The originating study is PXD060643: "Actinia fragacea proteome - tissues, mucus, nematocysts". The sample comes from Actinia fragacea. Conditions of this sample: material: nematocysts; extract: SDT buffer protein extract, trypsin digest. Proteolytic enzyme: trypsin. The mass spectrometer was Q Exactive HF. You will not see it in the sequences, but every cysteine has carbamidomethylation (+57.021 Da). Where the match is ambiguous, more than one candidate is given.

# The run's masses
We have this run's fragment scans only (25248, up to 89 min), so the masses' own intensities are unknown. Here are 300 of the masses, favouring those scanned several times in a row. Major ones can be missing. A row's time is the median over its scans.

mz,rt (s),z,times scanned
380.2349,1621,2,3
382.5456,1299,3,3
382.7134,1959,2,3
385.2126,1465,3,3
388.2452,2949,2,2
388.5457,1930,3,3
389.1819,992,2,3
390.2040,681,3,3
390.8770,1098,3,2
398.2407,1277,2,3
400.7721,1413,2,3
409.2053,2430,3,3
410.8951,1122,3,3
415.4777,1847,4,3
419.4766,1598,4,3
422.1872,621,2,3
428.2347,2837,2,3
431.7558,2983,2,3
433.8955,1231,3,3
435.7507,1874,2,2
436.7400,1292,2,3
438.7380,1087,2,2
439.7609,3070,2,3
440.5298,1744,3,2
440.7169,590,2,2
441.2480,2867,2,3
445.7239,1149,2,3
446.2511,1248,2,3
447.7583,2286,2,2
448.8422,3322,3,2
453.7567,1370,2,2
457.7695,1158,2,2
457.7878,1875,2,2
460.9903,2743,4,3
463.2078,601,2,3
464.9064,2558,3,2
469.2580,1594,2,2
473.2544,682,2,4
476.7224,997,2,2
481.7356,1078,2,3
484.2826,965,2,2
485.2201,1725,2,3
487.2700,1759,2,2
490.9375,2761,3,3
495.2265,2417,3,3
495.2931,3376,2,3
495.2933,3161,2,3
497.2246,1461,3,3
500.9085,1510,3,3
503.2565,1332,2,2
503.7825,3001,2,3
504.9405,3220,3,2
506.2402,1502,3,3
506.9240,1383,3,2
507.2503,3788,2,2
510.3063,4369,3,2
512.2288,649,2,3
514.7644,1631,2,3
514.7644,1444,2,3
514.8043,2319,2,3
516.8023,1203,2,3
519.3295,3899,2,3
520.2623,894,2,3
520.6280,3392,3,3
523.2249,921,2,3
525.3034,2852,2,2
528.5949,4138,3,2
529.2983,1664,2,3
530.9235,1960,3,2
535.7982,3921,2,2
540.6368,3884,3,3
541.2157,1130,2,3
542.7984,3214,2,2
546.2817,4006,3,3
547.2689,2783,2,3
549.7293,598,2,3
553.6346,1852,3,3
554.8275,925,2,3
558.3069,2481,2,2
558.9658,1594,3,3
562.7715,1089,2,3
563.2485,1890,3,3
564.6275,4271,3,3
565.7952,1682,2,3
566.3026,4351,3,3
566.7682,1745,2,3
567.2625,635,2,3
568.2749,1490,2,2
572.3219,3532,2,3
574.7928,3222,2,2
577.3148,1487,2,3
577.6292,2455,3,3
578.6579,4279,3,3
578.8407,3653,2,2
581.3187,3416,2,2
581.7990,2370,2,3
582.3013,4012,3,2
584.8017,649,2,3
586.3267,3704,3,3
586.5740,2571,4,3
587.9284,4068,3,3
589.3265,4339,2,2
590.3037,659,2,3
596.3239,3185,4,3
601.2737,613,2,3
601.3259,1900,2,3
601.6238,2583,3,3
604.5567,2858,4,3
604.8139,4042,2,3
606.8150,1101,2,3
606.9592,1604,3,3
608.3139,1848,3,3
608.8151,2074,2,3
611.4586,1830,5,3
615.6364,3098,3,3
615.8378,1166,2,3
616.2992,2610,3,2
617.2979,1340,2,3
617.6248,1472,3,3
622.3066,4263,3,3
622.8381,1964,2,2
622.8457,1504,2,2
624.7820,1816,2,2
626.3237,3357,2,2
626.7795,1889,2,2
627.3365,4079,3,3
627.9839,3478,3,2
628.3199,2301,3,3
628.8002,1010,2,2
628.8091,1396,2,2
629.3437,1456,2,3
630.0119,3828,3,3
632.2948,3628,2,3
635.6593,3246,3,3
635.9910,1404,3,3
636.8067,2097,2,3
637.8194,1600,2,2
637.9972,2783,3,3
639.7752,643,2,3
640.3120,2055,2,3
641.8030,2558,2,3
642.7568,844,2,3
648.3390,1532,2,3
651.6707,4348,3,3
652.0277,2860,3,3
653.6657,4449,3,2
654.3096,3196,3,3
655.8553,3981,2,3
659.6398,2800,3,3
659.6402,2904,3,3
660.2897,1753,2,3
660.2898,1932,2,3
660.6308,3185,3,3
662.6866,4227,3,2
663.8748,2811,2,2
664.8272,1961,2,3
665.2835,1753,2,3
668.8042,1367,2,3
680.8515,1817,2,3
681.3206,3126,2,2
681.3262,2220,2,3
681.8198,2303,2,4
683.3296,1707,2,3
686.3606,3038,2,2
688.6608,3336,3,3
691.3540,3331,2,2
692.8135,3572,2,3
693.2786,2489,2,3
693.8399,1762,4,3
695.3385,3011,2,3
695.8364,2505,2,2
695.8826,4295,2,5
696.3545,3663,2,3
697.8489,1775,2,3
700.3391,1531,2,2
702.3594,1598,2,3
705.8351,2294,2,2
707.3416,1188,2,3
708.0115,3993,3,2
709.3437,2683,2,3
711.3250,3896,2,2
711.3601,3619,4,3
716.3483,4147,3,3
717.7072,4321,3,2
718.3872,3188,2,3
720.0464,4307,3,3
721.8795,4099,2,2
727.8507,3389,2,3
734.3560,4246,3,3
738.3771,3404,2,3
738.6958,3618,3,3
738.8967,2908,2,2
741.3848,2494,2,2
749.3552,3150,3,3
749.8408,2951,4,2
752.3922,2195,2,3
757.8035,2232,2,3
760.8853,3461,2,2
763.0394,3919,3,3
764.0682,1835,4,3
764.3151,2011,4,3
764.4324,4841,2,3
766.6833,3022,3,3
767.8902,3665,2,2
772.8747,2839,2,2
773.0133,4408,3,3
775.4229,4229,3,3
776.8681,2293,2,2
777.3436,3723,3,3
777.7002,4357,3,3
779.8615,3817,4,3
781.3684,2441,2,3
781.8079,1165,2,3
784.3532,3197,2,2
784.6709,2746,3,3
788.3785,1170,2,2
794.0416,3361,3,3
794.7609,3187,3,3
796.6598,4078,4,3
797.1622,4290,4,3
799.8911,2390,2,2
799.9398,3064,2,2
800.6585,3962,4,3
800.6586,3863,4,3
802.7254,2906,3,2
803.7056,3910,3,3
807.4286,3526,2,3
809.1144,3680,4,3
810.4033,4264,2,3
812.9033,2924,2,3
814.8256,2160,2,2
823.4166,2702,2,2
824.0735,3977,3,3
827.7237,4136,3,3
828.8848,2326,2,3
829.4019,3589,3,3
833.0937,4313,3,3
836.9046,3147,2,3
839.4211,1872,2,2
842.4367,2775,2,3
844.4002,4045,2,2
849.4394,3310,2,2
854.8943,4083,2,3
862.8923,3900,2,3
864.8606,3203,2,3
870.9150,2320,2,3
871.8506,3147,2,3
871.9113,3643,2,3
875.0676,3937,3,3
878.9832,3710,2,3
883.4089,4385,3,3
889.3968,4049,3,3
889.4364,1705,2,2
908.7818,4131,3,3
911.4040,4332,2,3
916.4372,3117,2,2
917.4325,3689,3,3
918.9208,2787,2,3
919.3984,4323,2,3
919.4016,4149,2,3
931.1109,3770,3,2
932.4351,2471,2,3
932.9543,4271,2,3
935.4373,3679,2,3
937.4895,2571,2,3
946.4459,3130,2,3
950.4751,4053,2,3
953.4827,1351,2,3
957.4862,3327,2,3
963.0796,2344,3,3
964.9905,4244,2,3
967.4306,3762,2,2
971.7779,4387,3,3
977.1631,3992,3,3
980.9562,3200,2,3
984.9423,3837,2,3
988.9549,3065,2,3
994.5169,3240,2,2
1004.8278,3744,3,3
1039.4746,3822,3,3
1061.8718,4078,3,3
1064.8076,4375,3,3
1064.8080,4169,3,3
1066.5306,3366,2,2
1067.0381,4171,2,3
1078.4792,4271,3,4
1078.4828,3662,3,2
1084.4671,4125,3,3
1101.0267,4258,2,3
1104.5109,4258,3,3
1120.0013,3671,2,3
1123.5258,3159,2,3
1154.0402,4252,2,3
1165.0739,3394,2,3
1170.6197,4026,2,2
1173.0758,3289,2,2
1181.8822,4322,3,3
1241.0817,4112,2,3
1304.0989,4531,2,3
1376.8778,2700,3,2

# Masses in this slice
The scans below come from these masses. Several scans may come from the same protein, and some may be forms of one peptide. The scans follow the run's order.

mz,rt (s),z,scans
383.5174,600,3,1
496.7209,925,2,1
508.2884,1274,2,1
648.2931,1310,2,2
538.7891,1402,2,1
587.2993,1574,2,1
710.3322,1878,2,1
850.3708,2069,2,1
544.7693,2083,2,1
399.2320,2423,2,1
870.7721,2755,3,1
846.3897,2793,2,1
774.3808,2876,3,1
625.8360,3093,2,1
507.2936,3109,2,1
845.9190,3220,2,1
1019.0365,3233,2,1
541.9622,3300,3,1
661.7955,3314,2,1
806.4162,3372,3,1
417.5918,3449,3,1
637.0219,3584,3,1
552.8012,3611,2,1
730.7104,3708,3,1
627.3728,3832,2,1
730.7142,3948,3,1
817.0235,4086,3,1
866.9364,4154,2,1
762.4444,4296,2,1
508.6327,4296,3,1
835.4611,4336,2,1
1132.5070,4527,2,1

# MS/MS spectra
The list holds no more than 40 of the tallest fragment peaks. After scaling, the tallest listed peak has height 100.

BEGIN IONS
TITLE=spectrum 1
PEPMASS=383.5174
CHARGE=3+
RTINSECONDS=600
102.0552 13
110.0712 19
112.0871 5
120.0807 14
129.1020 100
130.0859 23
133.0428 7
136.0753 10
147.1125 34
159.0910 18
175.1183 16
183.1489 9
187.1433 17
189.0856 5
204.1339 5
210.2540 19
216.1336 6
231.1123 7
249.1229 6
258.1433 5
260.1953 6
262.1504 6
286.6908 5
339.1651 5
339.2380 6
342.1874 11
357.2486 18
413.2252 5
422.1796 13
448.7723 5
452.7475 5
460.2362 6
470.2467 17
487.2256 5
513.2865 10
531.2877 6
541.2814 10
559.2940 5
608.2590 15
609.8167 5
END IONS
Top candidate: RGQAGAWCSR
Assignment confidence: 99%
Protein: Uncharacterized protein LOC116297801 (LOC116297801, A0A6P8I9V9, Actinia tenebrosa)
Peak annotations: y1 +R 175.1183, y2 +S 262.1504, y3 +C 422.1796, y4 +W 608.2590, b3 +RGQ 342.1874, b4 +A 413.2252, b5 +G 470.2467, b6 +A 541.2814, a6 513.2865, imm. R-NH3 112.0871, imm. C(cam) 133.0428, imm. W 159.0910

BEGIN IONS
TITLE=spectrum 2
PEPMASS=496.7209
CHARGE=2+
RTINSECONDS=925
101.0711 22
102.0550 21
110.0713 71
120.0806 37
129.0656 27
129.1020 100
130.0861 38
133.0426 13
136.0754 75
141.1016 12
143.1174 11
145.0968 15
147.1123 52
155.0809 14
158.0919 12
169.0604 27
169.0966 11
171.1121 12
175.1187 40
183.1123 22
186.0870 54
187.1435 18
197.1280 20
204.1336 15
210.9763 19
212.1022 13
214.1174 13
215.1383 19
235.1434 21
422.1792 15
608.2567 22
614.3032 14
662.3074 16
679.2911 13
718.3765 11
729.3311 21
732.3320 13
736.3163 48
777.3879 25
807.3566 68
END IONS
Compared with scan 1, the neutral mass is about 156.10 Da lighter. Shared peaks include scan 1's y1, y3 and y4. Shifted by that mass: scan 1's b3 to 186.0870 (b2 here).
Top candidate: GQAGAWCSR
Assignment confidence: 99%
Protein: Uncharacterized protein LOC116297801 (LOC116297801, A0A6P8I9V9, Actinia tenebrosa)
Peak annotations: y1 +R 175.1187, y3 +CS 422.1792, y4 +W 608.2567, y5 +A 679.2911, y6 +G 736.3163, y7 +A 807.3566, b2 +GQ 186.0870, b2-NH3 169.0604, a2 158.0919, imm. Q 101.0711, imm. C(cam) 133.0426

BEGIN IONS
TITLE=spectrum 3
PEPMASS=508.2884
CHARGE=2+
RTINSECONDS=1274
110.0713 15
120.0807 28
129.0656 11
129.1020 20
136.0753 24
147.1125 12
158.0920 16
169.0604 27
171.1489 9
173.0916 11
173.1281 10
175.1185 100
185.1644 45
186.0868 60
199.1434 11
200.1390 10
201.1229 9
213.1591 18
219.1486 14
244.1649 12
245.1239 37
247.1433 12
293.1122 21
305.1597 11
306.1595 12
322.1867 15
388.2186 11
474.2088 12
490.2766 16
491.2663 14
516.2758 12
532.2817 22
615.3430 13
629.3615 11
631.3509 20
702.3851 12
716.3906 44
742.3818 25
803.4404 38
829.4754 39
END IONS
Top candidate: GQLSIQSGPK via the M+1 peak
Assignment confidence: 90%
Protein: Tyrosine-protein kinase (LOC116302664, A0A6P8ILN3, Actinia tenebrosa)
Peak annotations: y1 +K 147.1125, y2 +P 244.1649, y4 +SG 388.2186, y5 +Q 516.2758, y6 +I 629.3615, y7 +S 716.3906, y8 +L 829.4754, b2 +GQ 186.0868, y1-H2O 129.1020, b2-NH3 169.0604, a2 158.0920

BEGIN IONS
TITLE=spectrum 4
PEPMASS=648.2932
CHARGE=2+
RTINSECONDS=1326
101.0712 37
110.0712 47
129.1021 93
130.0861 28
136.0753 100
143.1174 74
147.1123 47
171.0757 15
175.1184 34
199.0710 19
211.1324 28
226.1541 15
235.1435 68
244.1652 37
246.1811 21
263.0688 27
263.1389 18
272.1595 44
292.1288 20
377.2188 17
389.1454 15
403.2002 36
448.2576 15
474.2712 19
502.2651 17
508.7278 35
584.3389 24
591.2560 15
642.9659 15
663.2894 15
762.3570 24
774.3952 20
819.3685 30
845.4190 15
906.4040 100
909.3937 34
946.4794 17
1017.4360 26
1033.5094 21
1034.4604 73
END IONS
Top candidate: no peptide assigned

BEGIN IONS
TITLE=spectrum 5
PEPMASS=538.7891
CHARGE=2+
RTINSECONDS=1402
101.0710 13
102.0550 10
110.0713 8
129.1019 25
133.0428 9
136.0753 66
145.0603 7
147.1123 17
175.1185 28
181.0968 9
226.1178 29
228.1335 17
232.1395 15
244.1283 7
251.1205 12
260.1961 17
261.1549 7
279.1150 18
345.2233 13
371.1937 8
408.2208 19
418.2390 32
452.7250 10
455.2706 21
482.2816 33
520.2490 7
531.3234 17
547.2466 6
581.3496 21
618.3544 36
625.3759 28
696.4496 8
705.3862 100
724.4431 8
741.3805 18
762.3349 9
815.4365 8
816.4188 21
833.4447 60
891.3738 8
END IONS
Top candidate: GSVQSSLGSVR
Assignment confidence: 99%
Protein: Polycystic kidney disease 2-like 1 protein isoform X1 (LOC116307689, A0A6P8J2P7, Actinia tenebrosa)
Peak annotations: y1 +R 175.1185, y4 +GSV 418.2390, y5 +L 531.3234, y6 +S 618.3544, y7 +S 705.3862, y8 +Q 833.4447, b2 +GS 145.0603, b3 +V 244.1283, y8-H2O 815.4365, y8-NH3 816.4188, y8-H2O++ 408.2208, b3-H2O 226.1178, VQ internal 228.1335, imm. Q 101.0710

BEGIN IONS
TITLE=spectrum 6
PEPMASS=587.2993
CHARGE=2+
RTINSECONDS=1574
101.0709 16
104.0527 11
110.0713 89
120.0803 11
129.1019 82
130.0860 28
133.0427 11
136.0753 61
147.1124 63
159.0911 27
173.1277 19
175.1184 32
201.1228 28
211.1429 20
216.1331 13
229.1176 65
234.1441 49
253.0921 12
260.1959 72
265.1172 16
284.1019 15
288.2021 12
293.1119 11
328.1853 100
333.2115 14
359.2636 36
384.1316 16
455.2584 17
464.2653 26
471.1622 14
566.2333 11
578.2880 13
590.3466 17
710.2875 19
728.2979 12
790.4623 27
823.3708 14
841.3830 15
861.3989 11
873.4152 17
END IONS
Top candidate: MDHSIGSIVSK
Assignment confidence: 99%
Protein: Polycystic kidney disease 2-like 1 protein isoform X1 (LOC116307689, A0A6P8J2P7, Actinia tenebrosa)
Peak annotations: y1 +K 147.1124, y2 +S 234.1441, y3 +V 333.2115, y6 +GSI 590.3466, y8 +SI 790.4623, y9++ +H 464.2653, b3 +MDH 384.1316, b4 +S 471.1622, b7 +IGS 728.2979, b8 +I 841.3830, y1-H2O 129.1019, y1-NH3 130.0860, y2-H2O 216.1331, y9-H2O++ 455.2584, b5-H2O 566.2333, b7-H2O 710.2875, b8-H2O 823.3708, parent-H2O++ 578.2880, SI-CO internal 173.1277, SI internal 201.1228, DH internal 253.0921, imm. M 104.0527, imm. H 110.0713

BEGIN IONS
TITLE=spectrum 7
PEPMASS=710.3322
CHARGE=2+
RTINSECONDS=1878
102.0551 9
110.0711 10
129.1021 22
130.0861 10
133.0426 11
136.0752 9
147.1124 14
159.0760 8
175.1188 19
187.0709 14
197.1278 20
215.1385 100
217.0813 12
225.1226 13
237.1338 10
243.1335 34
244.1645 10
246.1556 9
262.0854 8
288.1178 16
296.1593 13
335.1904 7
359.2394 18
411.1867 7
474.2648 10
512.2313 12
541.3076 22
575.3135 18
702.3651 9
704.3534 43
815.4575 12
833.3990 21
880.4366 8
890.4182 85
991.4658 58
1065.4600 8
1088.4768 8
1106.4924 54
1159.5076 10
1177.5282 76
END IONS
Top candidate: EIADTGEETDLAR
Assignment confidence: 99%
Protein: Disco-interacting protein 2-like (LOC116290062, A0A6P8HBB4, Actinia tenebrosa)
Peak annotations: y1 +R 175.1188, y2 +A 246.1556, y3 +L 359.2394, y4 +D 474.2648, y5 +T 575.3135, y6 +E 704.3534, y7 +E 833.3990, y8 +G 890.4182, y9 +T 991.4658, y10 +D 1106.4924, y11 +A 1177.5282, b2 +EI 243.1335, y10-H2O 1088.4768, b2-H2O 225.1226, b3-H2O 296.1593, b4-H2O 411.1867, b5-H2O 512.2313, a1 102.0551, a2 215.1385, TG internal 159.0760, AD internal 187.0709, DT internal 217.0813, ADT internal 288.1178

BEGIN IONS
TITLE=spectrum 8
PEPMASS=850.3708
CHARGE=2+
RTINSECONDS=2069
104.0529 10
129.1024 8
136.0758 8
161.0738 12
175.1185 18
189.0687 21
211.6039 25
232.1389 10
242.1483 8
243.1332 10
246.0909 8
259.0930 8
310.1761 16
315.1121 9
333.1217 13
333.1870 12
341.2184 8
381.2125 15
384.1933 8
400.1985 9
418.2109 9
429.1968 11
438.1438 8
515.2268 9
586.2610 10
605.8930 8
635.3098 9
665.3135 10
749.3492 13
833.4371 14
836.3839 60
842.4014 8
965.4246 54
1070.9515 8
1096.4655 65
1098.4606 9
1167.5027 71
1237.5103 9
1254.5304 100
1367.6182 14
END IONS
Top candidate: GMGSLSAMESNTNSASR
Assignment confidence: 99%
Protein: Inosine-5'-monophosphate dehydrogenase (LOC116305143, A0A6P8IV62, Actinia tenebrosa)
Peak annotations: y1 +R 175.1185, y3 +AS 333.1870, y6 +TNS 635.3098, y7 +N 749.3492, y8 +S 836.3839, y9 +E 965.4246, y10 +M 1096.4655, y11 +A 1167.5027, y12 +S 1254.5304, y13 +L 1367.6182, b2 +GM 189.0687, b3 +G 246.0909, b4 +S 333.1217, y12-NH3 1237.5103, b4-H2O 315.1121, b6-H2O 515.2268, b7-H2O 586.2610, a2 161.0738, imm. M 104.0529

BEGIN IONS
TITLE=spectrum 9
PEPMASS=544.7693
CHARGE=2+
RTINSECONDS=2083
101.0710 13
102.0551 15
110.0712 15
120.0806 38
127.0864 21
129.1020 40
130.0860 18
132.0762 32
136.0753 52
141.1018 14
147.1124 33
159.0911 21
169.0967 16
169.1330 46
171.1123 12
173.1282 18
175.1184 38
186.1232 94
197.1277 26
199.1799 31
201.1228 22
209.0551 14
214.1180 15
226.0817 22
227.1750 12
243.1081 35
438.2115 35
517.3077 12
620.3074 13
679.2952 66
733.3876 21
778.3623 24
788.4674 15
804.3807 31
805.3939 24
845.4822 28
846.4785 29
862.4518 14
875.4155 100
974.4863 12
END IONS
Top candidate: NVPVGCWTR
Assignment confidence: 99%
Protein: Polycystic kidney disease 2-like 1 protein isoform X1 (LOC116307689, A0A6P8J2P7, Actinia tenebrosa)
Peak annotations: y1 +R 175.1184, y5 679.2952, y6 +V 778.3623, y7 +P 875.4155, y7++ 438.2115, y8 +V 974.4863, b2 +NV 214.1180, a2 186.1232, imm. W 159.0911

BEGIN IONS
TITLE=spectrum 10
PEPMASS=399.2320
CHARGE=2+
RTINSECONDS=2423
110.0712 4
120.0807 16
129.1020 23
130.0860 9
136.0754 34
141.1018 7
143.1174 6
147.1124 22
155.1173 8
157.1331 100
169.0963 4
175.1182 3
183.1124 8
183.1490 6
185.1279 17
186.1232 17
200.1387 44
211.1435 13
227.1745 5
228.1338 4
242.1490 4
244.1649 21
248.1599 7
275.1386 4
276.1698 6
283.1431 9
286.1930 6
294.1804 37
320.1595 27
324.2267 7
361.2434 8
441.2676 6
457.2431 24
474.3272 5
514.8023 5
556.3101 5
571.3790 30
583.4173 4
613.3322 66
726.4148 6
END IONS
Top candidate: ALGVYFK
Assignment confidence: 99%
Protein: Mammalian ependymin-related protein 1-like (LOC116299584, A0A6P8IE97, Actinia tenebrosa)
Peak annotations: y1 +K 147.1124, y2 +F 294.1804, y3 +Y 457.2431, y4 +V 556.3101, y5 +G 613.3322, y6 +L 726.4148, b2 +AL 185.1279, b3 +G 242.1490, y1-H2O 129.1020, y1-NH3 130.0860, y2-H2O 276.1698, a2 157.1331, GVY internal 320.1595, imm. F 120.0807, imm. Y 136.0754

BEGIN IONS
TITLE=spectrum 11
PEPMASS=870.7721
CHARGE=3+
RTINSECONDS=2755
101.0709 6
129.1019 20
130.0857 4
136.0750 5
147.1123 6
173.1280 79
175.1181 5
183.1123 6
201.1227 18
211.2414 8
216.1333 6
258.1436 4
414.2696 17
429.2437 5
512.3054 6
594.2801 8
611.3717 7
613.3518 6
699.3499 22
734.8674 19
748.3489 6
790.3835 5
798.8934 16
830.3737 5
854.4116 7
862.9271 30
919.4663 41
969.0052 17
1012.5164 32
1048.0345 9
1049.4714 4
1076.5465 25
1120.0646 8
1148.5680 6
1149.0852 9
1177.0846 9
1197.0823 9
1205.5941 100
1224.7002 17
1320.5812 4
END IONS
Top candidate: TVGGGSGASVLQQAPLPVAGDRECQR
Assignment confidence: 99%
Protein: Chymotrypsinogen B-like (LOC116307993, A0A6P8J8U4, Actinia tenebrosa)
Peak annotations: y1 +R 175.1181, y5 748.3489, y10++ 594.2801, y12++ +PL 699.3499, y13++ +A 734.8674, y14++ +Q 798.8934, y15++ +Q 862.9271, y16++ +L 919.4663, y17++ +V 969.0052, y18++ +S 1012.5164, y19++ +A 1048.0345, y20++ +G 1076.5465, y21++ +S 1120.0646, y22++ +G 1148.5680, y23++ +G 1177.0846, y24++ +G 1205.5941, b2 +TV 201.1227, b3 +G 258.1436, y14-NH3++ 790.3835, y15-NH3++ 854.4116, y24-NH3++ 1197.0823, b2-H2O 183.1123, a2 173.1280, imm. Q 101.0709

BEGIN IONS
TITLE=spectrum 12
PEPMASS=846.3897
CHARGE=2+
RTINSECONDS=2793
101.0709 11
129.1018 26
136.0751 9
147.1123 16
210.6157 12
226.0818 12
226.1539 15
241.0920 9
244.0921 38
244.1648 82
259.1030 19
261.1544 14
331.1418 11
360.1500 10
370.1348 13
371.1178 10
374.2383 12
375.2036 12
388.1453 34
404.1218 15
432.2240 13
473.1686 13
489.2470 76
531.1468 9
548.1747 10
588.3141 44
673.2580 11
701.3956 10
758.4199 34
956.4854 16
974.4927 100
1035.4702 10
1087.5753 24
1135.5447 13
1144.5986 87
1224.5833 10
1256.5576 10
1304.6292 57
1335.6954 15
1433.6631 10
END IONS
Top candidate: no reliable match

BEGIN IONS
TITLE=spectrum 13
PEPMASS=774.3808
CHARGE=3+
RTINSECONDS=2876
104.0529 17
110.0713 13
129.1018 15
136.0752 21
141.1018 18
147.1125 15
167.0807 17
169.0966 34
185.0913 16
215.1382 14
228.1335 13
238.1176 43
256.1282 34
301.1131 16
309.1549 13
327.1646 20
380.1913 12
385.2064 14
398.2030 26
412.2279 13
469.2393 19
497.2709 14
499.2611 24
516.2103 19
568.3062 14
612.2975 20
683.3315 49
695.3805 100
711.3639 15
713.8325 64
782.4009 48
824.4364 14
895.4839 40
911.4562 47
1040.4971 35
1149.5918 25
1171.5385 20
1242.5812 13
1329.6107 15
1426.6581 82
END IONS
Top candidate: APASAAVDVIPSAMESEPVSHQK
Assignment confidence: 85%
Alternative assignments: another sequence or form (15%)
Protein: Polycystic kidney disease 2-like 1 protein isoform X1 (LOC116307689, A0A6P8J2P7, Actinia tenebrosa)
Peak annotations: y1 +K 147.1125, y3 +HQ 412.2279, y4 +S 499.2611, y6 +PV 695.3805, y8 +SE 911.4562, y9 +E 1040.4971, y10 +M 1171.5385, y11 +A 1242.5812, y12 +S 1329.6107, y13 +P 1426.6581, y13++ 713.8325, b2 +AP 169.0966, b4 +AS 327.1646, b5 +A 398.2030, b6 +A 469.2393, b7 +V 568.3062, b8 +D 683.3315, b9 +V 782.4009, b10 +I 895.4839, y1-H2O 129.1018, b4-H2O 309.1549, b5-H2O 380.1913, a2 141.1018, PS-H2O internal 167.0807, PS internal 185.0913, PAS-H2O internal 238.1176, PAS internal 256.1282, AVDV internal 385.2064, PASAAV internal 497.2709, PSAME internal 516.2103, imm. M 104.0529, imm. H 110.0713

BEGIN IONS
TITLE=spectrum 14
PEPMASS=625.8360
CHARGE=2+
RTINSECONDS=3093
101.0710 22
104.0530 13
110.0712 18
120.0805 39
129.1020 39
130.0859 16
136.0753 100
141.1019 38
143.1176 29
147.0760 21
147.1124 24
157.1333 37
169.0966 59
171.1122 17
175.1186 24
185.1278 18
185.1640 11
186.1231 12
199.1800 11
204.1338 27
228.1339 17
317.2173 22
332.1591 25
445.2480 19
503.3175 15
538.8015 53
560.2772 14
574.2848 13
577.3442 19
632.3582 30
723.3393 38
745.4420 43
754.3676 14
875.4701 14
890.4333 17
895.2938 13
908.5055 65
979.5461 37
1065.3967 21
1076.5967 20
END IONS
Top candidate: SSPAYIESVLGK
Assignment confidence: 99%
Protein: Disco-interacting protein 2-like (LOC116290062, A0A6P8HBB4, Actinia tenebrosa)
Peak annotations: y1 +K 147.1124, y2 +G 204.1338, y3 +L 317.2173, y5 +SV 503.3175, y6 +E 632.3582, y7 +I 745.4420, y8 +Y 908.5055, y9 +A 979.5461, y10 +P 1076.5967, y10++ 538.8015, y1-H2O 129.1020, y1-NH3 130.0859, y2-H2O 186.1231, a2 147.0760, PA-CO internal 141.1019, LG-CO internal 143.1176, PA internal 169.0966, LG internal 171.1122, PAY internal 332.1591, PAYIE internal 574.2848, imm. Y 136.0753

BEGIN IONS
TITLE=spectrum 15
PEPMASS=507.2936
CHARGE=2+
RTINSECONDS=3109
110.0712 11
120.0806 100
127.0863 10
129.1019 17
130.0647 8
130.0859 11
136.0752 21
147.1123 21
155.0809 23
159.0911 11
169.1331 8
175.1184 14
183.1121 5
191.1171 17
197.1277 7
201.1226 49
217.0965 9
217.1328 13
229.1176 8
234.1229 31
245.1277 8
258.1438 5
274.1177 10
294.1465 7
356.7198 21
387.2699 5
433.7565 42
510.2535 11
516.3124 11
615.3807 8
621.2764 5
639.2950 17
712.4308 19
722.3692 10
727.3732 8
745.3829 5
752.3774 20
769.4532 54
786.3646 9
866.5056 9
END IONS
Top candidate: FPGPVELVR
Assignment confidence: 99%
Protein: Tyrosine-protein kinase (LOC116302664, A0A6P8ILN3, Actinia tenebrosa)
Peak annotations: y1 +R 175.1184, y3 +LV 387.2699, y4 +E 516.3124, y5 +V 615.3807, y6 +P 712.4308, y6++ 356.7198, y7 +G 769.4532, y8 +P 866.5056, y8++ 433.7565, b2 +FP 245.1277, a2 217.1328, PG-CO internal 127.0863, PG internal 155.0809, PV-CO internal 169.1331, PV internal 197.1277, VE-CO internal 201.1226, VE internal 229.1176, imm. F 120.0806

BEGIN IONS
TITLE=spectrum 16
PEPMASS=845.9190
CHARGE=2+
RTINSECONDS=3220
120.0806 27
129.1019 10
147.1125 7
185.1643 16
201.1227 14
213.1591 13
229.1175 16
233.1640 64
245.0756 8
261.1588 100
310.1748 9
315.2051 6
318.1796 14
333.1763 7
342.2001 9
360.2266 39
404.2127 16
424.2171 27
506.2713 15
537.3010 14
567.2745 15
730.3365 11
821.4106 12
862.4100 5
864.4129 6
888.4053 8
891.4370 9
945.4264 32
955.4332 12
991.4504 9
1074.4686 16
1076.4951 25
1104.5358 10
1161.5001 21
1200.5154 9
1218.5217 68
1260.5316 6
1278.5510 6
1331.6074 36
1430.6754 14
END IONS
Top candidate: FIVLGSEGGTYYAGEK
Assignment confidence: 99%
Protein: RNA-binding protein RO60 (LOC116296927, A0A6P8HZQ9, Actinia tenebrosa)
Peak annotations: y1 +K 147.1125, y3 +GE 333.1763, y4 +A 404.2127, y5 +Y 567.2745, y6 +Y 730.3365, y8 +GT 888.4053, y9 +G 945.4264, y10 +E 1074.4686, y11 +S 1161.5001, y12 +G 1218.5217, y13 +L 1331.6074, y14 +V 1430.6754, b2 +FI 261.1588, b3 +V 360.2266, y1-H2O 129.1019, y12-H2O 1200.5154, a2 233.1640, IV-CO internal 185.1643, IV internal 213.1591, imm. F 120.0806

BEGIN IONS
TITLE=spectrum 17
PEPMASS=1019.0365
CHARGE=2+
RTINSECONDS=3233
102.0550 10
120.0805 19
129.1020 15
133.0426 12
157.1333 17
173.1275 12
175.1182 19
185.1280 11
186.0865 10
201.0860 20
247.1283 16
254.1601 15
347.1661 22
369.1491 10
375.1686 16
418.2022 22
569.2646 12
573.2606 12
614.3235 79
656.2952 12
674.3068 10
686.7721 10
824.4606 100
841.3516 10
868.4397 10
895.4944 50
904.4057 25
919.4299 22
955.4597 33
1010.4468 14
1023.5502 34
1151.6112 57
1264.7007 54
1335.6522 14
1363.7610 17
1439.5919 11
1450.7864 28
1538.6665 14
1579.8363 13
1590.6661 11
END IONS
Top candidate: TVGGGSGASVLQQAPLPVAGDR
Assignment confidence: 99%
Protein: Chymotrypsinogen B-like (LOC116307993, A0A6P8J8U4, Actinia tenebrosa)
Peak annotations: y1 +R 175.1182, y3 +GD 347.1661, y4 +A 418.2022, y6 +PV 614.3235, y8 +PL 824.4606, y9 +A 895.4944, y10 +Q 1023.5502, y11 +Q 1151.6112, y12 +L 1264.7007, y13 +V 1363.7610, y14 +S 1450.7864, b9 674.3068, b8-H2O 569.2646, b9-H2O 656.2952, b11-H2O 868.4397, a2 173.1275

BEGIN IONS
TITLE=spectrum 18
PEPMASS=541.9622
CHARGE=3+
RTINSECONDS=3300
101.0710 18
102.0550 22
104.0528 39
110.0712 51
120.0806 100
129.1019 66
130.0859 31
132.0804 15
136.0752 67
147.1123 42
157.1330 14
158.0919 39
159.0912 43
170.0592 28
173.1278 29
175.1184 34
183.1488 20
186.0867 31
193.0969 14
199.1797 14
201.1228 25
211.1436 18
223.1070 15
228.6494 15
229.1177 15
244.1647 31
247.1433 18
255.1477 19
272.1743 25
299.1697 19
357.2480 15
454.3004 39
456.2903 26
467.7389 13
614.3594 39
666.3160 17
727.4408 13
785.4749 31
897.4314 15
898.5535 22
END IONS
Top candidate: KYEFETVLSAPIAR
Assignment confidence: 85%
Alternative assignments: another sequence or form (15%)
Protein: DNA-dependent protein kinase catalytic subunit (LOC116309119, A0A6P8J6V1, Actinia tenebrosa)
Peak annotations: y1 +R 175.1184, y4 +PIA 456.2903, y4++ 228.6494, y6 +SA 614.3594, y7 +L 727.4408, b7 897.4314, y1-NH3 158.0919, y6-NH3++ 299.1697, imm. E 102.0550, imm. F 120.0806, imm. Y 136.0752

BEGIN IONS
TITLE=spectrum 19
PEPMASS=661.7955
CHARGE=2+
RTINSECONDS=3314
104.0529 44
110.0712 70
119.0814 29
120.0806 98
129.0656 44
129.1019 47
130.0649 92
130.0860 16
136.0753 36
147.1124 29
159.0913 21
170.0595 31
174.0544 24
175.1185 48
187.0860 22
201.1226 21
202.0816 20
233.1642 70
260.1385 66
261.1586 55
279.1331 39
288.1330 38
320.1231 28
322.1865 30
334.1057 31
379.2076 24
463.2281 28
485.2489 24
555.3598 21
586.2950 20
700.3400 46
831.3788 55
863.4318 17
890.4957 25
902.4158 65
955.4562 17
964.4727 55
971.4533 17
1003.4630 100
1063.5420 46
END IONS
Top candidate: no reliable match

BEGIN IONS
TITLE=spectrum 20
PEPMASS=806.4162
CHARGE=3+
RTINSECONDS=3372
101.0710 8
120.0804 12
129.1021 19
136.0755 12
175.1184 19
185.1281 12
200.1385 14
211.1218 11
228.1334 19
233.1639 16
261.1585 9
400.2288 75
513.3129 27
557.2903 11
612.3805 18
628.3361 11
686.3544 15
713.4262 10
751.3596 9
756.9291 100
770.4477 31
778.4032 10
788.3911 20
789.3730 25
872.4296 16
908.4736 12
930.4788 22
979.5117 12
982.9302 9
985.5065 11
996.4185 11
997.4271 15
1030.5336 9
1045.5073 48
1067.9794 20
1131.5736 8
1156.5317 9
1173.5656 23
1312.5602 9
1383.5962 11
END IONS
Top candidate: VDKEGSLTSLTLQDCGTVLPGAR
Assignment confidence: 99%
Protein: Disco-interacting protein 2-like (LOC116290062, A0A6P8HBB4, Actinia tenebrosa)
Peak annotations: y1 +R 175.1184, y4 +PGA 400.2288, y5 +L 513.3129, y6 +V 612.3805, y7 +T 713.4262, y8 +G 770.4477, y9 +C 930.4788, y10 +D 1045.5073, y11 +Q 1173.5656, b10 1030.5336, b11 +T 1131.5736, y11-NH3 1156.5317, b11-H2O++ 557.2903, imm. Q 101.0710

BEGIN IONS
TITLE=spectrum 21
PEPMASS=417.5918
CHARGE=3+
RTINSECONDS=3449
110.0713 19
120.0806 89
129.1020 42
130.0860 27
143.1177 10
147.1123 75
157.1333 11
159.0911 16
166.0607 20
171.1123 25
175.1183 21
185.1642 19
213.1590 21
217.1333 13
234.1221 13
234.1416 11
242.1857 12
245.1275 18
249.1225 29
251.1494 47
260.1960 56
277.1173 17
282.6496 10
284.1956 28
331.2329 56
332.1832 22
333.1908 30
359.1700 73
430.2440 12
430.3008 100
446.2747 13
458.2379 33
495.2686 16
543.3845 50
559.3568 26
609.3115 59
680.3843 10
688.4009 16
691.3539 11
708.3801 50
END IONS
Top candidate: IHPFNVLVALK
Assignment confidence: 99%
Protein: RNA-binding protein RO60 (LOC116296927, A0A6P8HZQ9, Actinia tenebrosa)
Peak annotations: y1 +K 147.1123, y2 +L 260.1960, y3 +A 331.2329, y4 +V 430.3008, y5 +L 543.3845, b2 +IH 251.1494, b4 +PF 495.2686, b5 +N 609.3115, b6 +V 708.3801, y1-H2O 129.1020, y1-NH3 130.0860, y2-H2O 242.1857, b6-NH3 691.3539, a6 680.3843, VA-CO internal 143.1177, VA internal 171.1123, VL-CO internal 185.1642, VL internal 213.1590, PF-CO internal 217.1333, PF internal 245.1275, LVA internal 284.1956, PFN internal 359.1700, PFNV internal 458.2379, imm. H 110.0713, imm. F 120.0806

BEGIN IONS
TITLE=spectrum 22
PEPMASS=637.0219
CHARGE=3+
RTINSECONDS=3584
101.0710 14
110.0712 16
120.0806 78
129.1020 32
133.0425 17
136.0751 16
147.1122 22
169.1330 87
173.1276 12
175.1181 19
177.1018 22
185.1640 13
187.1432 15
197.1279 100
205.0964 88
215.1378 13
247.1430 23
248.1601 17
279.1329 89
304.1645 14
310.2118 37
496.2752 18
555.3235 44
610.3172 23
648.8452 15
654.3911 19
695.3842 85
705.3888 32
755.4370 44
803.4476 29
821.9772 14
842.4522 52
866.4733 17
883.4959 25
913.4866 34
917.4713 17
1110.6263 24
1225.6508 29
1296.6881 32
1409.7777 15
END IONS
Top candidate: FGVPVIADGGIQTVGHITK
Assignment confidence: 99%
Protein: Inosine-5'-monophosphate dehydrogenase (LOC116305143, A0A6P8IV62, Actinia tenebrosa)
Peak annotations: y1 +K 147.1122, y2 +T 248.1601, y5 +GHI 555.3235, y6 +V 654.3911, y7 +T 755.4370, y8 +Q 883.4959, y11 +GGI 1110.6263, y12 +D 1225.6508, y13 +A 1296.6881, y13++ 648.8452, y14 +I 1409.7777, y14++ 705.3888, y16++ +PV 803.4476, b2 +FG 205.0964, b3 +V 304.1645, y1-H2O 129.1020, y8-NH3 866.4733, a2 177.1018, VP-CO internal 169.1330, IT-CO internal 187.1432, VP internal 197.1279, IT internal 215.1378, PVI internal 310.2118, PVIAD internal 496.2752, imm. Q 101.0710, imm. H 110.0712, imm. F 120.0806

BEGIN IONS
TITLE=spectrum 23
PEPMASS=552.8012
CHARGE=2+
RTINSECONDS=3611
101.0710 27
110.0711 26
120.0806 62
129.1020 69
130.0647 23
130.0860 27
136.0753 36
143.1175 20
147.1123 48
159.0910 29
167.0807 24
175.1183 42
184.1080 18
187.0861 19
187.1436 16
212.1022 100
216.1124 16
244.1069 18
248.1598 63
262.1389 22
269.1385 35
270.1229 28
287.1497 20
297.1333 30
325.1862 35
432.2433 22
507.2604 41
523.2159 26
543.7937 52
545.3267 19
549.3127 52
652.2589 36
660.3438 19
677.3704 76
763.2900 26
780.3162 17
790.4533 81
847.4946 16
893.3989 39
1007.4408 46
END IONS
Top candidate: QWIQFNLR
Assignment confidence: 99%
Protein: Uncharacterized protein LOC116297801 (LOC116297801, A0A6P8I9V9, Actinia tenebrosa)
Peak annotations: y1 +R 175.1183, y4 +FNL 549.3127, y5 +Q 677.3704, y6 +I 790.4533, y5-NH3 660.3438, b2-H2O 297.1333, a1 101.0710, a2 287.1497, parent-H2O++ 543.7937, imm. F 120.0806, imm. W 159.0910

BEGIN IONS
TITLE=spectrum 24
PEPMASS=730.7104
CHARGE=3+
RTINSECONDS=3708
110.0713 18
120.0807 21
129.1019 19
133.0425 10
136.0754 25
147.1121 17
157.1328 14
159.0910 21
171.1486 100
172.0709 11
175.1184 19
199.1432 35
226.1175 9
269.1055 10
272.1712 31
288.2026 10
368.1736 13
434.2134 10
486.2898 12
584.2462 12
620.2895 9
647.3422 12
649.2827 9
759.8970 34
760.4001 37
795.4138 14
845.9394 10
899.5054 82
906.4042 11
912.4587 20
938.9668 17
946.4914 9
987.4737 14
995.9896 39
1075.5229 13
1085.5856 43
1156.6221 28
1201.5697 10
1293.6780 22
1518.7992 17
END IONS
Top candidate: VVNGETAPQHAWPWQISLR via the M+1 peak
Assignment confidence: 90%
Alternative assignments: VVN(deam)GETAPQHAWPWQISLR (5%)
Protein: Chymotrypsinogen B-like (LOC116307993, A0A6P8J8U4, Actinia tenebrosa)
Peak annotations for the leading candidate: y1 +R 175.1184, y2 +L 288.2026, y7 899.5054, y8 +W 1085.5856, y9 +A 1156.6221, y10 +H 1293.6780, y10++ 647.3422, y12 +PQ 1518.7992, y12++ 759.8970, y13++ +A 795.4138, y14++ +T 845.9394, y16++ +GE 938.9668, y17++ +N 995.9896, b2 +VV 199.1432, y17-NH3++ 987.4737, a2 171.1486, NG internal 172.0709, PQ internal 226.1175, APQH internal 434.2134, PQHAW internal 620.2895, imm. H 110.0713, imm. W 159.0910, y12++ M+1 760.4001

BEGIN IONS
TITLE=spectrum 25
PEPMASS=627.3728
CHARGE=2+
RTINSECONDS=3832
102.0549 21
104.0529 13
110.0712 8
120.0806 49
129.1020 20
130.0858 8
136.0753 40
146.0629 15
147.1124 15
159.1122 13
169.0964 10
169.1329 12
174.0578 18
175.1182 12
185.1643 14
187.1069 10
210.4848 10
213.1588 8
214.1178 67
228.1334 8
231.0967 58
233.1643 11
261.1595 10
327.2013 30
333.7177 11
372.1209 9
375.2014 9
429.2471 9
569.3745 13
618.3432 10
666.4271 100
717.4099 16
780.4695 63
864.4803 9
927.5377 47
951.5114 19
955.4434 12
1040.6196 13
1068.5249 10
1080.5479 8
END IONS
Top candidate: VNLFNPPIIAR
Assignment confidence: 99%
Protein: Uncharacterized protein LOC116297801 (LOC116297801, A0A6P8I9V9, Actinia tenebrosa)
Peak annotations: y1 +R 175.1182, y5 569.3745, y6 +P 666.4271, y6++ 333.7177, y7 +N 780.4695, y8 +F 927.5377, y9 +L 1040.6196, b2 +VN 214.1178, b3 +L 327.2013, NL internal 228.1334, LF-CO internal 233.1643, LF internal 261.1595, NLF internal 375.2014, imm. F 120.0806

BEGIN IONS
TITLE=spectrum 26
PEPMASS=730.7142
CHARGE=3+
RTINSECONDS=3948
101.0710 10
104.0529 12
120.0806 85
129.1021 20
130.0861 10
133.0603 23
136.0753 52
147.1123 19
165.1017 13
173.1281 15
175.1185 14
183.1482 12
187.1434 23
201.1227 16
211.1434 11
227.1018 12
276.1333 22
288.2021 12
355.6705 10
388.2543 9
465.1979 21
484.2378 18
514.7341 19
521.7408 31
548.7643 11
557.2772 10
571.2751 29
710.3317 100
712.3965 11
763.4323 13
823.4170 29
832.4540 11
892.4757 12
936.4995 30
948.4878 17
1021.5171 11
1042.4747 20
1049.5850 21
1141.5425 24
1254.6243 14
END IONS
Top candidate: LPTAHTCFNVLLLPEYSSK
Assignment confidence: 90%
Protein: HECT-type E3 ubiquitin transferase (LOC116289590, A0A6P8HIJ1, Actinia tenebrosa)
Peak annotations: y1 +K 147.1123, y4 +YSS 484.2378, y6 +PE 710.3317, y6++ 355.6705, y7 +L 823.4170, y8 +L 936.4995, y9 +L 1049.5850, b2 +LP 211.1434, b9 1042.4747, b9++ 521.7408, b10 +V 1141.5425, b10++ 571.2751, b11 +L 1254.6243, y1-H2O 129.1021, y1-NH3 130.0861, a2 183.1482, PE internal 227.1018, imm. F 120.0806, imm. Y 136.0753

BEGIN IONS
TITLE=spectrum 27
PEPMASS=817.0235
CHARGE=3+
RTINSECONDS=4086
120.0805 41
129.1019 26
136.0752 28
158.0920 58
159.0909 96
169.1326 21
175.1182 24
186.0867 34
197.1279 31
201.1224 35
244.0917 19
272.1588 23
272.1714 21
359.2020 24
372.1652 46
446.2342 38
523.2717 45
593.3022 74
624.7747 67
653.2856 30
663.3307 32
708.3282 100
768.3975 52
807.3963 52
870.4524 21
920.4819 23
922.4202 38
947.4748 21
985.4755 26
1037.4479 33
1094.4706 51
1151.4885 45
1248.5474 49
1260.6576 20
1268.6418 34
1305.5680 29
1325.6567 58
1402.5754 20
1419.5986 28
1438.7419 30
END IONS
Top candidate: NAWSDDDLLNGPGGDDVDFSSPR
Assignment confidence: 99%
Protein: Polycystic kidney disease 2-like 1 protein isoform X1 (LOC116307689, A0A6P8J2P7, Actinia tenebrosa)
Peak annotations: y1 +R 175.1182, y2 +P 272.1714, y3 +S 359.2020, y4 +S 446.2342, y5 +F 593.3022, y6 +D 708.3282, y7 +V 807.3963, y8 +D 922.4202, y9 +D 1037.4479, y10 +G 1094.4706, y11 +G 1151.4885, y12 +P 1248.5474, y12++ 624.7747, y13 +G 1305.5680, y13++ 653.2856, y14 +N 1419.5986, b2 +NA 186.0867, b3 +W 372.1652, y14-NH3 1402.5754, a2 158.0920, imm. F 120.0805, imm. W 159.0909

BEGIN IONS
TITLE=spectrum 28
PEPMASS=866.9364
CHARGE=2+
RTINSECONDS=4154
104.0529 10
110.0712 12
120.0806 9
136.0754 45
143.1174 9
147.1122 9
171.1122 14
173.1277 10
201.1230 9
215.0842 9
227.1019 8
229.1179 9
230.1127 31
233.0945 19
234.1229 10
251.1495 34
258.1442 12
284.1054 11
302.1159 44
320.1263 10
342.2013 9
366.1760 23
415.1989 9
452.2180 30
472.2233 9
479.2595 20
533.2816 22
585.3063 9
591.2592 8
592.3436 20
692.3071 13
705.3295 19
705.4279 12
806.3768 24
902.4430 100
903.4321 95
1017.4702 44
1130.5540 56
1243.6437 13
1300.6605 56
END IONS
Top candidate: MTSIGILEPLTDEADK
Assignment confidence: 90%
Protein: RNA-binding protein RO60 (LOC116296927, A0A6P8HZQ9, Actinia tenebrosa)
Peak annotations: y1 +K 147.1122, y9 1017.4702, y10 +L 1130.5540, y11 +I 1243.6437, y12 +G 1300.6605, b2 +MT 233.0945, b3 +S 320.1263, b2-H2O 215.0842, b3-H2O 302.1159, b4-H2O 415.1989, b5-H2O 472.2233, b6-H2O 585.3063, SIG internal 258.1442, imm. M 104.0529

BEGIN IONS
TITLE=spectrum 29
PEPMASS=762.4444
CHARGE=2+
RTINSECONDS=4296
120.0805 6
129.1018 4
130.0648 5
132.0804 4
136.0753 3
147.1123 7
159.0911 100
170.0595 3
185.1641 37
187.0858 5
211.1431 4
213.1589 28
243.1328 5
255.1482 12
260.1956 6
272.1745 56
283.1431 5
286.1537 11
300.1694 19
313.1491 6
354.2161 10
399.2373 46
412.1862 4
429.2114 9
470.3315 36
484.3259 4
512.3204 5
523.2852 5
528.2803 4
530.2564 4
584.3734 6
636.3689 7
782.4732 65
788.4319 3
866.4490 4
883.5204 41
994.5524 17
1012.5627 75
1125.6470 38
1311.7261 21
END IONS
Top candidate: IVWIETPTNPLLK
Assignment confidence: 99%
Protein: cystathionine gamma-lyase (LOC116290948, A0A6P8HG42, Actinia tenebrosa)
Peak annotations: y1 +K 147.1123, y2 +L 260.1956, y4 +PL 470.3315, y5 +N 584.3734, y7 +PT 782.4732, y8 +T 883.5204, y9 +E 1012.5627, y10 +I 1125.6470, y11 +W 1311.7261, b2 +IV 213.1589, b3 +W 399.2373, b4 +I 512.3204, y1-H2O 129.1018, y9-H2O 994.5524, a2 185.1641, a4 484.3259, PL internal 211.1431, IE internal 243.1328, WI-CO internal 272.1745, VW internal 286.1537, WI internal 300.1694, PTN internal 313.1491, WIE internal 429.2114, PTNPL internal 523.2852, VWIE internal 528.2803, WIET internal 530.2564, PTNPLL internal 636.3689, imm. W 159.0911

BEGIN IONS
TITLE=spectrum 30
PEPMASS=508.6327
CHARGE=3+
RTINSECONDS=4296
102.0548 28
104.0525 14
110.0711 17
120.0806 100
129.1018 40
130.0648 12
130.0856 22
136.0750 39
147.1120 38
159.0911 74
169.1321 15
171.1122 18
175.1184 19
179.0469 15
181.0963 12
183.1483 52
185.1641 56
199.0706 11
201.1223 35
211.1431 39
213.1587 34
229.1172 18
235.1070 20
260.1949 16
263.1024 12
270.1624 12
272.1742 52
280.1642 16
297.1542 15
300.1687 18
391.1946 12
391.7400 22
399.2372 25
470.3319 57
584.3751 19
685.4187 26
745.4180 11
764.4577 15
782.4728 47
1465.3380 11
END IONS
The same neutral mass as scan 29, in a different charge state and at about the same time. Recurring here: scan 29's b2, b3, y1, y2, y4, y5 and y7.
Top candidate: IVWIETPTNPLLK
Assignment confidence: 99%
Protein: cystathionine gamma-lyase (LOC116290948, A0A6P8HG42, Actinia tenebrosa)
Peak annotations: y1 +K 147.1120, y2 +L 260.1949, y4 +PL 470.3319, y5 +N 584.3751, y6 +T 685.4187, y7 +P 782.4728, y7++ 391.7400, b2 +IV 213.1587, b3 +W 399.2372, y1-H2O 129.1018, y1-NH3 130.0856, y7-H2O 764.4577, a2 185.1641, PL-CO internal 183.1483, PL internal 211.1431, WI-CO internal 272.1742, WI internal 300.1687, imm. E 102.0548, imm. W 159.0911

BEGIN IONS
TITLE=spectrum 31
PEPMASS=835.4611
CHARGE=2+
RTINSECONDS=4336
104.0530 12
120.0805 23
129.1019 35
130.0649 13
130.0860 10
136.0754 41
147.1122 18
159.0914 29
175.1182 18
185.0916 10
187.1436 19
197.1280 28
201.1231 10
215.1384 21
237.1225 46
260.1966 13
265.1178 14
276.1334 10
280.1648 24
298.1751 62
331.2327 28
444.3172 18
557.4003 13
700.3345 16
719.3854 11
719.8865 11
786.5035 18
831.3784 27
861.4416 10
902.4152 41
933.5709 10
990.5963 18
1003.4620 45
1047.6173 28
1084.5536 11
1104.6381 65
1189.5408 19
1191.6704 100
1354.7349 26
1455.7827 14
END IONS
Top candidate: LTTYSGGGFTQLLALK
Assignment confidence: 99%
Protein: Polycystic kidney disease 2-like 1 protein isoform X1 (LOC116307689, A0A6P8J2P7, Actinia tenebrosa)
Peak annotations: y1 +K 147.1122, y2 +L 260.1966, y3 +A 331.2327, y4 +L 444.3172, y5 +L 557.4003, y7 +TQ 786.5035, y8 +F 933.5709, y9 +G 990.5963, y10 +G 1047.6173, y11 +G 1104.6381, y12 +S 1191.6704, y13 +Y 1354.7349, y14 +T 1455.7827, b2 +LT 215.1384, y1-H2O 129.1019, y1-NH3 130.0860, y14-H2O++ 719.3854, y14-NH3++ 719.8865, b2-H2O 197.1280, b3-H2O 298.1751, a2 187.1436, TY-CO internal 237.1225, TY internal 265.1178, imm. F 120.0805, imm. Y 136.0754
Looks chimeric with: KIAVGIDNESGMTWTAMNTYFR, charge 3, m/z 835.74; its peaks: y1 175.1182, y5 700.3345, y6 831.3784, y7 902.4152, y8 1003.4620, b11 1084.5536, y9 1189.5408

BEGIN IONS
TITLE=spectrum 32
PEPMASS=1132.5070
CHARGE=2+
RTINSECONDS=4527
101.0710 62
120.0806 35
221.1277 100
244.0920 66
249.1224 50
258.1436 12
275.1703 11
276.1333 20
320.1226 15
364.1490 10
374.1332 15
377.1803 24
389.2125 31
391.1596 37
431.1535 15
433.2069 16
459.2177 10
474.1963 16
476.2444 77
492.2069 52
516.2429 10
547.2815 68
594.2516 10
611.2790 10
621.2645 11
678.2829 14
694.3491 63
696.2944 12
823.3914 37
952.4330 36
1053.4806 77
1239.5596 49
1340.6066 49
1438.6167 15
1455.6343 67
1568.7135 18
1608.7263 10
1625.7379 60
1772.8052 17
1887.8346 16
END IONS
Top candidate: TFQDFGLDTWTEEFASNQK
Assignment confidence: 99%
Protein: Uncharacterized protein LOC116286317 (LOC116286317, A0A6P8H7E4, Actinia tenebrosa)
Peak annotations: y2 +QK 275.1703, y3 +N 389.2125, y4 +S 476.2444, y5 +A 547.2815, y6 +F 694.3491, y7 +E 823.3914, y8 +E 952.4330, y9 +T 1053.4806, y10 +W 1239.5596, y11 +T 1340.6066, y12 +D 1455.6343, y13 +L 1568.7135, y14 +G 1625.7379, y15 +F 1772.8052, y16 +D 1887.8346, b2 +TF 249.1224, b3 +Q 377.1803, b4 +D 492.2069, b6 +FG 696.2944, y2-NH3 258.1436, y4-NH3 459.2177, y10-H2O++ 611.2790, y12-NH3 1438.6167, b4-H2O 474.1963, b5-H2O 621.2645, b6-H2O 678.2829, a2 221.1277, QD internal 244.0920, FQ internal 276.1333, DFG internal 320.1226, FQD internal 391.1596, DFGL internal 433.2069, LDTW internal 516.2429, imm. Q 101.0710, imm. F 120.0806

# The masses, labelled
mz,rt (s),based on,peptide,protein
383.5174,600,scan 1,RGQAGAWCSR,Uncharacterized protein LOC116297801 (A0A6P8I9V9)
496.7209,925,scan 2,GQAGAWCSR,Uncharacterized protein LOC116297801 (A0A6P8I9V9)
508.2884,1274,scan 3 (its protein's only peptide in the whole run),GQLSIQSGPK via the M+1 peak,Tyrosine-protein kinase (A0A6P8ILN3) (rests on one peptide)
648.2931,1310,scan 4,no label,-
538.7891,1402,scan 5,GSVQSSLGSVR,Polycystic kidney disease 2-like 1 protein isoform X1 (A0A6P8J2P7)
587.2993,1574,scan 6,MDHSIGSIVSK,Polycystic kidney disease 2-like 1 protein isoform X1 (A0A6P8J2P7)
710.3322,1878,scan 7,EIADTGEETDLAR,Disco-interacting protein 2-like (A0A6P8HBB4)
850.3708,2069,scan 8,GMGSLSAMESNTNSASR,Inosine-5'-monophosphate dehydrogenase (A0A6P8IV62)
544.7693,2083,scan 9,NVPVGCWTR,Polycystic kidney disease 2-like 1 protein isoform X1 (A0A6P8J2P7)
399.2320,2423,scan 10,ALGVYFK,Mammalian ependymin-related protein 1-like (A0A6P8IE97)
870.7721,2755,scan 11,TVGGGSGASVLQQAPLPVAGDRECQR,Chymotrypsinogen B-like (A0A6P8J8U4)
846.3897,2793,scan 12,no label,-
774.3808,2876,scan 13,APASAAVDVIPSAMESEPVSHQK,Polycystic kidney disease 2-like 1 protein isoform X1 (A0A6P8J2P7)
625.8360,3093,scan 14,SSPAYIESVLGK,Disco-interacting protein 2-like (A0A6P8HBB4)
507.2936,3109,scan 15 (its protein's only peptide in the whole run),FPGPVELVR,Tyrosine-protein kinase (A0A6P8ILN3) (rests on one peptide)
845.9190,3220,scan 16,FIVLGSEGGTYYAGEK,RNA-binding protein RO60 (A0A6P8HZQ9)
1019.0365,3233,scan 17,TVGGGSGASVLQQAPLPVAGDR,Chymotrypsinogen B-like (A0A6P8J8U4)
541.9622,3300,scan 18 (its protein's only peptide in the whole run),KYEFETVLSAPIAR,DNA-dependent protein kinase catalytic subunit (A0A6P8J6V1) (rests on one peptide)
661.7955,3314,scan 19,no label,-
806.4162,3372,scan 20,VDKEGSLTSLTLQDCGTVLPGAR,Disco-interacting protein 2-like (A0A6P8HBB4)
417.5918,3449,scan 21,IHPFNVLVALK,RNA-binding protein RO60 (A0A6P8HZQ9)
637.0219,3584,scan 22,FGVPVIADGGIQTVGHITK,Inosine-5'-monophosphate dehydrogenase (A0A6P8IV62)
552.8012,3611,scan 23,QWIQFNLR,Uncharacterized protein LOC116297801 (A0A6P8I9V9)
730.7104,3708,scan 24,VVNGETAPQHAWPWQISLR via the M+1 peak,Chymotrypsinogen B-like (A0A6P8J8U4)
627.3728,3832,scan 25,VNLFNPPIIAR,Uncharacterized protein LOC116297801 (A0A6P8I9V9)
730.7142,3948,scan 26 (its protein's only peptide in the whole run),LPTAHTCFNVLLLPEYSSK,HECT-type E3 ubiquitin transferase (A0A6P8HIJ1) (rests on one peptide)
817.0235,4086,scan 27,NAWSDDDLLNGPGGDDVDFSSPR,Polycystic kidney disease 2-like 1 protein isoform X1 (A0A6P8J2P7)
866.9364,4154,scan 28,MTSIGILEPLTDEADK,RNA-binding protein RO60 (A0A6P8HZQ9)
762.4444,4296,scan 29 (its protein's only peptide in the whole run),IVWIETPTNPLLK,cystathionine gamma-lyase (A0A6P8HG42) (rests on one peptide)
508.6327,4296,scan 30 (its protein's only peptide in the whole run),IVWIETPTNPLLK,cystathionine gamma-lyase (A0A6P8HG42) (rests on one peptide)
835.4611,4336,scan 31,LTTYSGGGFTQLLALK,Polycystic kidney disease 2-like 1 protein isoform X1 (A0A6P8J2P7)
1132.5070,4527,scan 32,TFQDFGLDTWTEEFASNQK,Uncharacterized protein LOC116286317 (A0A6P8H7E4)

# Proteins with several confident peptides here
- Scans 1, 2, 23 and 25: 4 peptides of Uncharacterized protein LOC116297801 (LOC116297801, A0A6P8I9V9, Actinia tenebrosa). These scans cover residues 533-542, 1333-1340 and 2019-2029 of its 6219 residues.
- Scans 3 and 15: 2 peptides of Tyrosine-protein kinase (LOC116302664, A0A6P8ILN3, Actinia tenebrosa). These scans cover residues 77-85 and 215-224 of its 631 residues.
- Scans 5, 6, 9, 13, 27 and 31: 6 peptides of Polycystic kidney disease 2-like 1 protein isoform X1 (LOC116307689, A0A6P8J2P7, Actinia tenebrosa). These scans cover residues 39-84, 97-105, 295-310, 780-790 and 881-891 of its 911 residues.
- Scans 7, 14 and 20: 3 peptides of Disco-interacting protein 2-like (LOC116290062, A0A6P8HBB4, Actinia tenebrosa). These scans cover residues 518-529, 716-738 and 986-998 of its 1586 residues.
- Scans 8 and 22: 2 peptides of Inosine-5'-monophosphate dehydrogenase (LOC116305143, A0A6P8IV62, Actinia tenebrosa). These scans cover residues 356-374 and 412-428 of its 513 residues.
- Scans 11, 17 and 24: 3 peptides of Chymotrypsinogen B-like (LOC116307993, A0A6P8J8U4, Actinia tenebrosa). These scans cover residues 28-46 and 159-184 of its 260 residues.
- Scans 16, 21 and 28: 3 peptides of RNA-binding protein RO60 (LOC116296927, A0A6P8HZQ9, Actinia tenebrosa). These scans cover residues 53-68, 303-318 and 334-344 of its 556 residues.